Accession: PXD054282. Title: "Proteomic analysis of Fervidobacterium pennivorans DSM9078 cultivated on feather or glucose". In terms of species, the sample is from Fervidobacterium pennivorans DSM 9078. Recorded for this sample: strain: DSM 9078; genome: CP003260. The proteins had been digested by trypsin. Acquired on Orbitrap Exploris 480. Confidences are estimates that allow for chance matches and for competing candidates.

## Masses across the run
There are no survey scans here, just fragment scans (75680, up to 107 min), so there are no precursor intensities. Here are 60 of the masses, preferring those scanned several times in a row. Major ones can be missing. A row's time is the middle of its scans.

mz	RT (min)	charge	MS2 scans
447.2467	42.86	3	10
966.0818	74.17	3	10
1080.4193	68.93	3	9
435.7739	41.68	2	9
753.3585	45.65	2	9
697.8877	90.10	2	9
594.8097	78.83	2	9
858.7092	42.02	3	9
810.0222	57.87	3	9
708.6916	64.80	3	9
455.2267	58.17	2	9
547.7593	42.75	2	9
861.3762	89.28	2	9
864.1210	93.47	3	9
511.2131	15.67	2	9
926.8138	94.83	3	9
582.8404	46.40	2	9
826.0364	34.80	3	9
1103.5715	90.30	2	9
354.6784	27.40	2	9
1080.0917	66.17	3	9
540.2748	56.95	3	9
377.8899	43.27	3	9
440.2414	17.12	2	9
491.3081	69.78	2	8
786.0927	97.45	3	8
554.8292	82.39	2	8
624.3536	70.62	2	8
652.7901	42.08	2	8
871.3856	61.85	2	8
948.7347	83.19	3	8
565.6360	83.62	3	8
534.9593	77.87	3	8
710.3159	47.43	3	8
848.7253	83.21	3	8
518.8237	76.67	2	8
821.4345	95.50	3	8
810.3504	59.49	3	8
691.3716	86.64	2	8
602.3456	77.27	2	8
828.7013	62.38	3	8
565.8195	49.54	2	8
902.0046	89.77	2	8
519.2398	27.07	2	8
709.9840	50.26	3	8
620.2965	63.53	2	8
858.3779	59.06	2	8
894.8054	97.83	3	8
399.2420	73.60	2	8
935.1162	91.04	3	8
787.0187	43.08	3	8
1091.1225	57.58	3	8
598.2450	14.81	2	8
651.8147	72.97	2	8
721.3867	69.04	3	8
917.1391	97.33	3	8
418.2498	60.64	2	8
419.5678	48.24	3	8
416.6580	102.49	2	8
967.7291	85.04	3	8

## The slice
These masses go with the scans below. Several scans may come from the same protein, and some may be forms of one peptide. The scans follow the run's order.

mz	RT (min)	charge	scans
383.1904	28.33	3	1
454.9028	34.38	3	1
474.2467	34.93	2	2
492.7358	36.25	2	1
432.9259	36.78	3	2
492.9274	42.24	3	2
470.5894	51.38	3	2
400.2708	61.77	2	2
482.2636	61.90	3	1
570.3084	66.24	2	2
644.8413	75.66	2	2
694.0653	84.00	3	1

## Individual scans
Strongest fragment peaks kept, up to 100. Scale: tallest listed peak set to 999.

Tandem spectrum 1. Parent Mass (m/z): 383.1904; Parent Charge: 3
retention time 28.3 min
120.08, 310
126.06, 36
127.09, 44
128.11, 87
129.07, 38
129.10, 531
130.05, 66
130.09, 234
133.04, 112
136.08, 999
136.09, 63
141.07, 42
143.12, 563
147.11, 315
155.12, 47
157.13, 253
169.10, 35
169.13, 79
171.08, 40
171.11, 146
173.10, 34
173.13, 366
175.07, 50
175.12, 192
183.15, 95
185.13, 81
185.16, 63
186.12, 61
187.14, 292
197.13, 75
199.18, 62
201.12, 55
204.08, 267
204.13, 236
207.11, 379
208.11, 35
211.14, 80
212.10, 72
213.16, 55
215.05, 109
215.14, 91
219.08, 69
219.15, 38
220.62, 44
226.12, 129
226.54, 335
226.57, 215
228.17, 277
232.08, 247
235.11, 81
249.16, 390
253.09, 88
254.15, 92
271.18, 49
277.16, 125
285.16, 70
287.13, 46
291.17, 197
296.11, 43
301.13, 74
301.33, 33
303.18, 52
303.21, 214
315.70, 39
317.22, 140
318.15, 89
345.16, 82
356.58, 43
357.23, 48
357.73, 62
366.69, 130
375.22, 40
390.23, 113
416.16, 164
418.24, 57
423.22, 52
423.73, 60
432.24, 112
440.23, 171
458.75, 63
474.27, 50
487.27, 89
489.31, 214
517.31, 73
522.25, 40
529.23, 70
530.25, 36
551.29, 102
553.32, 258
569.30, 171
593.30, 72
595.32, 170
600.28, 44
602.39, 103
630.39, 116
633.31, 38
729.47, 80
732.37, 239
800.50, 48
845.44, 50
Proposed peptide: AC(cam)ALYHDIGK
Chance of being right: 99%
Also possible: nothing close
Ions assigned: 129.10 (y_1-H2O), 130.09 (y_1-NH3), 133.04 (immonium C(cam)), 136.08 (immonium Y), 147.11 (y_1), 186.12 (y_2-H2O), 204.08 (a_2), 204.13 (y_2), 208.11 (y_4-NH3 2+), 232.08 (b_2), 285.16 (y_5 2+), 317.22 (y_3), 345.16 (int C(cam)AL), 366.69 (y_6 2+), 416.16 (int YHD), 432.24 (y_4), 458.75 (y_8 2+), 530.25 (y_9-NH3 2+), 551.29 (y_5-H2O), 569.30 (y_5), 732.37 (y_6), 845.44 (y_7)

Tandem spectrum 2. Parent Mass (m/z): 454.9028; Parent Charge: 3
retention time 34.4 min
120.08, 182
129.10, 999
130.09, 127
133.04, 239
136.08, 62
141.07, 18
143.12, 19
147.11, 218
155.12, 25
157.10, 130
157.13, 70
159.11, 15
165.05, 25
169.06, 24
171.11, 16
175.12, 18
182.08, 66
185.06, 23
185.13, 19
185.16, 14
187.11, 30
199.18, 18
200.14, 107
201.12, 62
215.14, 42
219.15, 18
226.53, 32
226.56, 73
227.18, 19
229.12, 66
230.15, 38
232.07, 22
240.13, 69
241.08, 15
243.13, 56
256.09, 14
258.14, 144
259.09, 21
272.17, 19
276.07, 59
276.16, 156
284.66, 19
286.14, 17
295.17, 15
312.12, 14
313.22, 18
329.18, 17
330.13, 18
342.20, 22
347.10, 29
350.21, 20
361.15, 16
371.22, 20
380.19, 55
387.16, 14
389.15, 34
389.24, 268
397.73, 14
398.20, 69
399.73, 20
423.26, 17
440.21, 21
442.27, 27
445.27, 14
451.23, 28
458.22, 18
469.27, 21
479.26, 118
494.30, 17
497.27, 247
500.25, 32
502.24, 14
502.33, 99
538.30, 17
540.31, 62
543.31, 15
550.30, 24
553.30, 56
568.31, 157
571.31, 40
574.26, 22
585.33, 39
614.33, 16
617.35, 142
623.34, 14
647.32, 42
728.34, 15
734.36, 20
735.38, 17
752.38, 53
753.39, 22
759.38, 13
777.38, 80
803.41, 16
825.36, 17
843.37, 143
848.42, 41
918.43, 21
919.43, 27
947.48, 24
Proposed peptide: EGTKVAC(cam)DILEK
Chance of being right: 99%
Also possible: nothing close
Ions assigned: 129.10 (y_1-H2O), 130.09 (y_1-NH3), 133.04 (immonium C(cam)), 147.11 (y_1), 169.06 (b_2-H2O), 258.14 (b_5 2+), 276.16 (y_2), 284.66 (b_6-H2O 2+), 342.20 (int DIL), 347.10 (int AC(cam)D), 380.19 (y_6-H2O 2+), 389.15 (int C(cam)DI), 389.24 (y_3), 398.20 (b_4-H2O), 497.27 (b_5-H2O), 502.33 (y_4), 538.30 (y_9 2+), 568.31 (b_6-H2O), 617.35 (y_5), 728.34 (b_7-H2O), 759.38 (y_6-H2O), 777.38 (y_6), 843.37 (b_8-H2O), 848.42 (y_7), 947.48 (y_8)

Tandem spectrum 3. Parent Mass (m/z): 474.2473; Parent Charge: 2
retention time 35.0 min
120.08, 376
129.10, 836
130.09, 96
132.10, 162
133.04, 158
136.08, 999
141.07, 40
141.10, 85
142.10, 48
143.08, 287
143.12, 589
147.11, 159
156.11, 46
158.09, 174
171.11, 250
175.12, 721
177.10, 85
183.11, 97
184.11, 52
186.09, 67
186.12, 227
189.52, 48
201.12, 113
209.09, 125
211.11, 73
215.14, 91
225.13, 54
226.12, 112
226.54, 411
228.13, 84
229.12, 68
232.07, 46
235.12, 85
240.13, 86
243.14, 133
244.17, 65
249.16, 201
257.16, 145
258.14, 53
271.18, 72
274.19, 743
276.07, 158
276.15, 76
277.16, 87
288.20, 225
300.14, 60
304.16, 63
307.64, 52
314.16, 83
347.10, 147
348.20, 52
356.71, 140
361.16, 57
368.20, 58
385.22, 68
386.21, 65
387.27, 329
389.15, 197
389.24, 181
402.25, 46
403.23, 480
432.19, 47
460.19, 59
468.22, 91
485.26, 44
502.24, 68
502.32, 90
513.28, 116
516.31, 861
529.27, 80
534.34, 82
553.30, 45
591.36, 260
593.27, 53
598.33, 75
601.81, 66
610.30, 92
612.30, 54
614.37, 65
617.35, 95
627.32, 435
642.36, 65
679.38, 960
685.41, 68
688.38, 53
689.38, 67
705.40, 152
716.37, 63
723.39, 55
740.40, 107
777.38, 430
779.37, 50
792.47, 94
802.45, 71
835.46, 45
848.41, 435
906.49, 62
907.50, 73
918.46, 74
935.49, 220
Against scan 2, this peptide measures about 415.21 Da lighter. Recurring here: scan 2's y_1, y_2, y_3, y_4, y_5, y_6 and y_7.
Proposed peptide: VAC(cam)DILEK
Chance of being right: 90%
Also possible: nothing close
Ions assigned: 129.10 (y_1-H2O), 130.09 (y_1-NH3), 133.04 (immonium C(cam)), 143.12 (a_2), 147.11 (y_1), 171.11 (b_2), 258.14 (y_2-H2O), 276.15 (y_2), 389.24 (y_3), 502.32 (y_4), 617.35 (y_5), 777.38 (y_6), 848.41 (y_7)

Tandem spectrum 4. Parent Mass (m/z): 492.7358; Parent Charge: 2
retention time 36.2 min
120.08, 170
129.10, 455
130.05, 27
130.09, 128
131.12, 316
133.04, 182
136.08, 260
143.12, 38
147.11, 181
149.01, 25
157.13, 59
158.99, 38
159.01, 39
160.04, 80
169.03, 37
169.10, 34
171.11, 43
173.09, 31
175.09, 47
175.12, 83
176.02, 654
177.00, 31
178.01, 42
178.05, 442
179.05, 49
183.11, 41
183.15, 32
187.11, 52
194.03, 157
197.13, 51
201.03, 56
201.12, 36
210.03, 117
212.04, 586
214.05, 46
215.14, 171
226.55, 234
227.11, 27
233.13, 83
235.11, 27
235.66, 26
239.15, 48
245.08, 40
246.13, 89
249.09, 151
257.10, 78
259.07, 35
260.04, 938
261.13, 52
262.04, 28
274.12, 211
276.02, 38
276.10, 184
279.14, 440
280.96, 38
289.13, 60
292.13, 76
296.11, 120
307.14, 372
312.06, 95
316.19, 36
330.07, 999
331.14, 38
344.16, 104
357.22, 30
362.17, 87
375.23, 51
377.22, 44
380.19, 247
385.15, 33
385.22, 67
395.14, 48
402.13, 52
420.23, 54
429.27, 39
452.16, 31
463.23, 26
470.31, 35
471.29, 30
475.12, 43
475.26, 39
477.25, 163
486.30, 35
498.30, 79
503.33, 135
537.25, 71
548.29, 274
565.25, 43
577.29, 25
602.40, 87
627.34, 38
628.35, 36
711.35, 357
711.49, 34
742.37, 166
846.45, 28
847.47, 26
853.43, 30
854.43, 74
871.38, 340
Proposed peptide: IC(cam)YAGLC(cam)K
Chance of being right: 99%
Also possible: nothing close
Ions assigned: 129.10 (y_1-H2O), 130.09 (y_1-NH3), 133.04 (immonium C(cam)), 136.08 (immonium Y), 147.11 (y_1), 246.13 (a_2), 274.12 (b_2), 289.13 (y_2-H2O), 307.14 (y_2), 420.23 (y_3), 477.25 (y_4), 537.25 (a_5), 548.29 (y_5), 565.25 (b_5), 711.35 (y_6), 871.38 (y_7)
Probable co-eluting peptide: VRELEDEVSRLK, 3+, precursor 491.61. Ions: 385.22 (b_3), 498.30 (b_4), 503.33 (y_4), 602.40 (y_5), 627.34 (b_5), 742.37 (b_6)

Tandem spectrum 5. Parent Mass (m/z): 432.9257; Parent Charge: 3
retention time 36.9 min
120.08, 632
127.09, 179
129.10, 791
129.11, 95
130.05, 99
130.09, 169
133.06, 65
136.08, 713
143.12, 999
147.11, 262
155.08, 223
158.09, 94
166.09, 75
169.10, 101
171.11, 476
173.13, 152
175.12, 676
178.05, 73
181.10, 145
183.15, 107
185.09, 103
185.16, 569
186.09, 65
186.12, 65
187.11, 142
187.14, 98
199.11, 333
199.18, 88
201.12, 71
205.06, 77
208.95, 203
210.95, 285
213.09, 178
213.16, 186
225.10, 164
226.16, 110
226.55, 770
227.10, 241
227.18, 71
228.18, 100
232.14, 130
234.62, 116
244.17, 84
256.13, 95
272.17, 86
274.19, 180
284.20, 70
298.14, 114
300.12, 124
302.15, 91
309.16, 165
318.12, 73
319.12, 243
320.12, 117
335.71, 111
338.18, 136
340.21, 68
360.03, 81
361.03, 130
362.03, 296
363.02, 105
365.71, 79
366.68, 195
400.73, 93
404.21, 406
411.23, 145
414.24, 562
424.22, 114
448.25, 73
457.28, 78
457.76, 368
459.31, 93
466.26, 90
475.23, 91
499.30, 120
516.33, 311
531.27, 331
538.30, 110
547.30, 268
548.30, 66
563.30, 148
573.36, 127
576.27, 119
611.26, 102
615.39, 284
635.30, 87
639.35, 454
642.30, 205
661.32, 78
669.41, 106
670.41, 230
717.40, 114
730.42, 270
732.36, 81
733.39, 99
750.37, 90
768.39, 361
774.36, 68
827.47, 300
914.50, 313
Proposed peptide: unidentified

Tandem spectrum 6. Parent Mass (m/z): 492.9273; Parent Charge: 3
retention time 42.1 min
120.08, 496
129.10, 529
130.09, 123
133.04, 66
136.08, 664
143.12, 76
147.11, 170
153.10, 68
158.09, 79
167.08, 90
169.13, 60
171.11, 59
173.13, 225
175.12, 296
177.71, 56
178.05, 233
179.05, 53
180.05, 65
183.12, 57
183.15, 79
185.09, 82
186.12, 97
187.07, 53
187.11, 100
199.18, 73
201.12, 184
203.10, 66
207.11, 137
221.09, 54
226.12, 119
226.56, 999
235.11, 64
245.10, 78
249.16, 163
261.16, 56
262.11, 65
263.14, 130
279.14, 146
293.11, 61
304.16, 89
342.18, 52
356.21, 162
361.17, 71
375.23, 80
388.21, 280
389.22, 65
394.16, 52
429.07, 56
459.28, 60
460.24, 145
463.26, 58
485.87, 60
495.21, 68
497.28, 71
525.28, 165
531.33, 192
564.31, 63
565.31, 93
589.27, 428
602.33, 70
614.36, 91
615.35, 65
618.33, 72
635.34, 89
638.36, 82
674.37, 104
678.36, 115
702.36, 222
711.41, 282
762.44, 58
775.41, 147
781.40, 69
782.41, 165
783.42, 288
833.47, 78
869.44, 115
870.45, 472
Proposed peptide: RGM(ox)VELPM(ox)GVTVR
Chance of being right: 99%
Also possible: nothing close
Ions assigned: 158.09 (y_1-NH3), 175.12 (y_1), 356.21 (y_7-CH4SO 2+), 361.17 (b_3), 388.21 (y_7 2+), 460.24 (b_4), 525.28 (b_5-CH4SO), 531.33 (y_5), 589.27 (b_5), 614.36 (y_6-CH4SO), 678.36 (y_6), 702.36 (b_6), 711.41 (y_7-CH4SO), 775.41 (y_7), 781.40 (b_7-H2O)

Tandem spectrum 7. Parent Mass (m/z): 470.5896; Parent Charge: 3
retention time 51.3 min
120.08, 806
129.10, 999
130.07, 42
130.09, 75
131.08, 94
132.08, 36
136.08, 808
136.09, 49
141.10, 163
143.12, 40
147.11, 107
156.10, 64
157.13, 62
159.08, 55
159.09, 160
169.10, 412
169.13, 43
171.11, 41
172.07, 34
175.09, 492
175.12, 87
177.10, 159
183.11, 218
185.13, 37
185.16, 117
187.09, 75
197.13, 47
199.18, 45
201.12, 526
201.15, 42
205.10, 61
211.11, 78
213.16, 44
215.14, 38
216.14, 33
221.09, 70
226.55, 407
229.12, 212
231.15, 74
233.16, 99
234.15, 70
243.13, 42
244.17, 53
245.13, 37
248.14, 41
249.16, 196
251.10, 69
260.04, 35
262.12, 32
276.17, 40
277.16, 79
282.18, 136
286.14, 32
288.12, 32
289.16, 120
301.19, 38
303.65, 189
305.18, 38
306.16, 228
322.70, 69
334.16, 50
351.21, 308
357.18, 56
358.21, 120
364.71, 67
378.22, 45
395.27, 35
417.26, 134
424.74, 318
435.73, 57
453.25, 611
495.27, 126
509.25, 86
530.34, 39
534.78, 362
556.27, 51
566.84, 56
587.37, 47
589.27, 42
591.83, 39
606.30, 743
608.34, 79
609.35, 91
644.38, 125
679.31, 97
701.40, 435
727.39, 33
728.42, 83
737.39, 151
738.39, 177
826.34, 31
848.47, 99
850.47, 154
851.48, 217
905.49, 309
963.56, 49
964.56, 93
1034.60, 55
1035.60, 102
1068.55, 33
Proposed peptide: EVLYGFGGGIKGGR
Chance of being right: 99%
Also possible: nothing close
Ions assigned: 120.08 (immonium F), 136.08 (immonium Y), 172.07 (int GGG), 175.12 (y_1), 201.12 (a_2), 211.11 (b_2-H2O), 229.12 (b_2), 262.12 (int GFG), 289.16 (y_3), 322.70 (y_7 2+), 351.21 (y_8 2+), 417.26 (y_4), 424.74 (y_9 2+), 453.25 (y_10 2+), 530.34 (y_5), 534.78 (y_11 2+), 587.37 (y_6), 644.38 (y_7), 701.40 (y_8), 848.47 (y_9), 905.49 (y_10), 1068.55 (y_11)
Probable co-eluting peptide: KFPAILEIHGGPK, 3+, precursor 469.61. Ions: 147.11 (y_1), 244.17 (y_2), 276.17 (b_2), 301.19 (y_3), 358.21 (y_4), 495.27 (y_5), 850.47 (y_8), 963.56 (y_9), 1034.60 (y_10)

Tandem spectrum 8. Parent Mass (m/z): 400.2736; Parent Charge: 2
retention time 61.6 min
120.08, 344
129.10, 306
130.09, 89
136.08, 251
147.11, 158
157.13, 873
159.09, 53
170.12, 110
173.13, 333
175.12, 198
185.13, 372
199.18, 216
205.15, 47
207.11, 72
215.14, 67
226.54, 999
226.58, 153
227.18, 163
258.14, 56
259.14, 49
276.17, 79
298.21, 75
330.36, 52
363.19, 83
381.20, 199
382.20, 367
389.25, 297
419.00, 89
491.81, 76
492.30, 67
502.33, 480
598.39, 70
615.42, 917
Proposed peptide: AILLLTR
Chance of being right: 95%
Also possible: nothing close
Ions assigned: 157.13 (a_2), 175.12 (y_1), 185.13 (b_2), 199.18 (int IL-CO), 215.14 (int LT), 227.18 (int IL), 259.14 (y_2-NH3), 276.17 (y_2), 298.21 (b_3), 389.25 (y_3), 502.33 (y_4), 598.39 (y_5-NH3), 615.42 (y_5)

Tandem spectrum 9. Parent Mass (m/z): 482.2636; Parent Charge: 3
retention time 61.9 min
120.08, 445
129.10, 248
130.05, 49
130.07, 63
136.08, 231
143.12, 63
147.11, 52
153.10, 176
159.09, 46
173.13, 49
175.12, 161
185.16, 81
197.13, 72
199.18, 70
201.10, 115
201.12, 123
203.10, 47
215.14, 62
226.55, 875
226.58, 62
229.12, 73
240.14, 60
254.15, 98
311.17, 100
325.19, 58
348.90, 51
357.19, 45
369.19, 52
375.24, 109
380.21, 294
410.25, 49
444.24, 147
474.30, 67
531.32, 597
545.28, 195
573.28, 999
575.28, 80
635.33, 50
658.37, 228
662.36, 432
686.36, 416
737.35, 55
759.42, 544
Proposed peptide: RGMVELPMGVTVR
Chance of being right: 99%
Also possible: nothing close
Ions assigned: 173.13 (int VT-CO), 175.12 (y_1), 201.12 (int VT), 229.12 (int VE), 375.24 (y_3), 380.21 (y_7 2+), 444.24 (b_4), 474.30 (y_4), 531.32 (y_5), 545.28 (a_5), 573.28 (b_5), 658.37 (a_6), 662.36 (y_6), 686.36 (b_6), 759.42 (y_7)

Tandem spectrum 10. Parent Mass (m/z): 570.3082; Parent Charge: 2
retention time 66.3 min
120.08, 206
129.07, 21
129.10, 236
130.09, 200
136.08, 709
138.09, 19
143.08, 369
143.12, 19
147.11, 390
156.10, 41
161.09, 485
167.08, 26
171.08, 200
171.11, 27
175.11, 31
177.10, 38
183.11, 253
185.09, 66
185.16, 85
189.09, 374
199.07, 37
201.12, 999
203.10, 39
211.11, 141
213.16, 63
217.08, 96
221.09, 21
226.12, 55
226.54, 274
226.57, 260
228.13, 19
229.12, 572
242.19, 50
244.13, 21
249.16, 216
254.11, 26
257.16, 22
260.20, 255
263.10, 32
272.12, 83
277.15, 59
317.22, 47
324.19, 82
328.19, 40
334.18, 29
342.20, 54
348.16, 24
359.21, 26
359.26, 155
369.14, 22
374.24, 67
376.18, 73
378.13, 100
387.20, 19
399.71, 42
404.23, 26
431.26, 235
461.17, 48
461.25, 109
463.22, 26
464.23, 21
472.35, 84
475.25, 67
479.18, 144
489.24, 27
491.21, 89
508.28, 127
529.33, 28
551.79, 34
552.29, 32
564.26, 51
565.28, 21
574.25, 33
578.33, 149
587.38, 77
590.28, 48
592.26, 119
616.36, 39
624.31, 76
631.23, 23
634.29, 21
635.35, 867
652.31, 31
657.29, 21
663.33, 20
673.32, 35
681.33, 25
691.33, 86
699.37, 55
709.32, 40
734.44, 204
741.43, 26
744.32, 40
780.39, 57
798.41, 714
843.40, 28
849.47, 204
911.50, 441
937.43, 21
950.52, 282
Compared with scan 7, this peptide measures about 270.15 Da lighter. Recurring here: scan 7's b_2. Moved by the same mass: scan 7's y_4 to 147.11 (y_1 here), y_5 to 260.20 (y_2 here), y_6 to 317.22 (y_3 here), y_7 to 374.24 (y_4 here), y_8 to 431.26 (y_5 here).
Proposed peptide: EVLYGFGGGIK
Chance of being right: 99%
Also possible: nothing close
Ions assigned: 120.08 (immonium F), 129.10 (y_1-H2O), 130.09 (y_1-NH3), 136.08 (immonium Y), 143.12 (int GI-CO), 147.11 (y_1), 171.11 (int GI), 185.16 (int VL-CO), 201.12 (a_2), 211.11 (b_2-H2O), 213.16 (int VL), 221.09 (int YG), 228.13 (int GGI), 229.12 (b_2), 242.19 (y_2-H2O), 249.16 (int LY-CO), 260.20 (y_2), 277.15 (int LY), 317.22 (y_3), 324.19 (b_3-H2O), 334.18 (int LYG), 342.20 (b_3), 374.24 (y_4), 399.71 (y_8 2+), 431.26 (y_5), 578.33 (y_6), 635.35 (y_7), 798.41 (y_8), 911.50 (y_9)

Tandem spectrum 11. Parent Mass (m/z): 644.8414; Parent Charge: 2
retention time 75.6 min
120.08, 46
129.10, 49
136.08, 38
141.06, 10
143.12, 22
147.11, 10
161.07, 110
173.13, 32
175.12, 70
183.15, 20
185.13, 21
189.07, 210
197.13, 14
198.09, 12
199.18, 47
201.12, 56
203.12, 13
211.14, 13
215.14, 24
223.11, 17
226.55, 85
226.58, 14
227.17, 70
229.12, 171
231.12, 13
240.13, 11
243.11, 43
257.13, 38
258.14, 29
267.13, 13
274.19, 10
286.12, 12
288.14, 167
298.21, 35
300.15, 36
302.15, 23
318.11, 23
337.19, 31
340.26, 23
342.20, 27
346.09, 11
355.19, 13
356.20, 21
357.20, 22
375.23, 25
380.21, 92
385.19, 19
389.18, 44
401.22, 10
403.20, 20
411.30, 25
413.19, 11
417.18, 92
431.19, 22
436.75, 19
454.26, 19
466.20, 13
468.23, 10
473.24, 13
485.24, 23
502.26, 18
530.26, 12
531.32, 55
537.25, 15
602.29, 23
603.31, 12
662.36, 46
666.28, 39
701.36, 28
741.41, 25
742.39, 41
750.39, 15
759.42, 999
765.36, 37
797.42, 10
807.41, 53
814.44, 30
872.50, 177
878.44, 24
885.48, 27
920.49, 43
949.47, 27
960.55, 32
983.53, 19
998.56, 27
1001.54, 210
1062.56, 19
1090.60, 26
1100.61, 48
Against scan 9, this peptide measures about 156.10 Da lighter. Shared peaks include that scan's y_1, y_3, y_5, y_6, y_7 and y_7 2+. Shifted by that mass: that scan's b_4 to 288.14 (b_3 here), b_5 to 417.18 (b_4 here).
Proposed peptide: GMVELPMGVTVR
Chance of being right: 99%
Also possible: nothing close
Ions assigned: 161.07 (a_2), 173.13 (int VT-CO), 175.12 (y_1), 183.15 (int LP-CO), 189.07 (b_2), 201.12 (int VT), 203.12 (int MV-CO), 211.14 (int LP), 229.12 (int VE), 231.12 (int MV), 240.13 (int GVT-H2O), 258.14 (int GVT), 274.19 (y_2), 286.12 (int PMG), 288.14 (b_3), 342.20 (int VEL), 375.23 (y_3), 380.21 (y_7 2+), 385.19 (int PMGV), 389.18 (a_4), 417.18 (b_4), 436.75 (y_8 2+), 473.24 (int MVEL), 531.32 (y_5), 662.36 (y_6), 741.41 (y_7-H2O), 742.39 (y_7-NH3), 759.42 (y_7), 872.50 (y_8), 983.53 (y_9-H2O), 1001.54 (y_9), 1100.61 (y_10)

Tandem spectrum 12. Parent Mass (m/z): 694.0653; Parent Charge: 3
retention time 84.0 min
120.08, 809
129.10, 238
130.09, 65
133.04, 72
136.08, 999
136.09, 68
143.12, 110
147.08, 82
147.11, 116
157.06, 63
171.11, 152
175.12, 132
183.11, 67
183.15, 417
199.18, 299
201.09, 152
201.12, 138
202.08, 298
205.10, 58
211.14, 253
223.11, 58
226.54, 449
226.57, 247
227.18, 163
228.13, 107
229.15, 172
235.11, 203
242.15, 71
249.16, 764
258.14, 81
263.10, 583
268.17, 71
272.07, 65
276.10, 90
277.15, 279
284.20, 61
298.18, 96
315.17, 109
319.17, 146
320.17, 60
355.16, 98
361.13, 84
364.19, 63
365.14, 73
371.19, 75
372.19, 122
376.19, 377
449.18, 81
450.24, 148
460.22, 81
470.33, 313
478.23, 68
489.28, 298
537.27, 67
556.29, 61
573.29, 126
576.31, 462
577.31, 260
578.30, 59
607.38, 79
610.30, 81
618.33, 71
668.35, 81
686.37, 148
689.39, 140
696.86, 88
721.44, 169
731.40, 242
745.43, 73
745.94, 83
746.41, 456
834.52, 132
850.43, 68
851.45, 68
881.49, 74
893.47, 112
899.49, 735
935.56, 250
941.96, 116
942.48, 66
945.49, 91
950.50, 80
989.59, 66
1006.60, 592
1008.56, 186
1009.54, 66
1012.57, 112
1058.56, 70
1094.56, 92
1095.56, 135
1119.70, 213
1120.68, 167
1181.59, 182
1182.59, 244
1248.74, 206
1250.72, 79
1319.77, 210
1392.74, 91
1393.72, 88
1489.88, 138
Proposed peptide: IYSNIGLAEIATINHPLLK
Chance of being right: 99%
Also possible: nothing close
Ions assigned: 129.10 (y_1-H2O), 130.09 (y_1-NH3), 136.08 (immonium Y), 147.11 (y_1), 242.15 (int GLA), 249.16 (a_2), 277.15 (b_2), 284.20 (int IGL), 315.17 (int SNI), 364.19 (b_3), 365.14 (int YSN), 371.19 (int GLAE), 372.19 (int SNIG), 460.22 (b_4-H2O), 470.33 (y_4), 478.23 (b_4), 607.38 (y_5), 721.44 (y_6), 745.43 (y_14 2+), 834.52 (y_7), 935.56 (y_8), 989.59 (y_9-NH3), 1006.60 (y_9), 1119.70 (y_10), 1248.74 (y_11), 1319.77 (y_12), 1489.88 (y_14)

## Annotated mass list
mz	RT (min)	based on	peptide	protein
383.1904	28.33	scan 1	AC(cam)ALYHDIGK	Domain HDIG-containing protein (H9UCF9)
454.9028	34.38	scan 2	EGTKVAC(cam)DILEK	NADH:ubiquinone oxidoreductase, NADH-binding (51 kD) subunit (H9UCH4)
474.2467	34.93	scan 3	VAC(cam)DILEK	NADH:ubiquinone oxidoreductase, NADH-binding (51 kD) subunit (H9UCH4)
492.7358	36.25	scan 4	IC(cam)YAGLC(cam)K	NADH:ubiquinone oxidoreductase, NADH-binding (51 kD) subunit (H9UCH4)
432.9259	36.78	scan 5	unlabelled	-
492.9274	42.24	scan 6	RGM(ox)VELPM(ox)GVTVR	NADH:ubiquinone oxidoreductase, NADH-binding (51 kD) subunit (H9UCH4)
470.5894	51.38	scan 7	EVLYGFGGGIKGGR	NADH:ubiquinone oxidoreductase, NADH-binding (51 kD) subunit (H9UCH4)
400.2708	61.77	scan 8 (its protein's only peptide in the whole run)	AILLLTR	Exodeoxyribonuclease VII (A0A7V4CMT5) (rests on one peptide)
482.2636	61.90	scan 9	RGMVELPMGVTVR	NADH:ubiquinone oxidoreductase, NADH-binding (51 kD) subunit (H9UCH4)
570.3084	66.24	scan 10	EVLYGFGGGIK	NADH:ubiquinone oxidoreductase, NADH-binding (51 kD) subunit (H9UCH4)
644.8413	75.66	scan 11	GMVELPMGVTVR	NADH:ubiquinone oxidoreductase, NADH-binding (51 kD) subunit (H9UCH4)
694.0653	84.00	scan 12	IYSNIGLAEIATINHPLLK	Domain HDIG-containing protein (H9UCF9)

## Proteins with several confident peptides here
- Scans 1 and 12: 2 peptides of Domain HDIG-containing protein (Ferpe_1097, H9UCF9). These scans cover residues 219-237 and 273-282 of its 460 residues.
- Scans 2, 3, 4, 6, 7, 9, 10 and 11: 7 peptides of NADH:ubiquinone oxidoreductase, NADH-binding (51 kD) subunit (Ferpe_1116, H9UCH4). These scans cover residues 353-379, 453-464 and 520-527 of its 537 residues.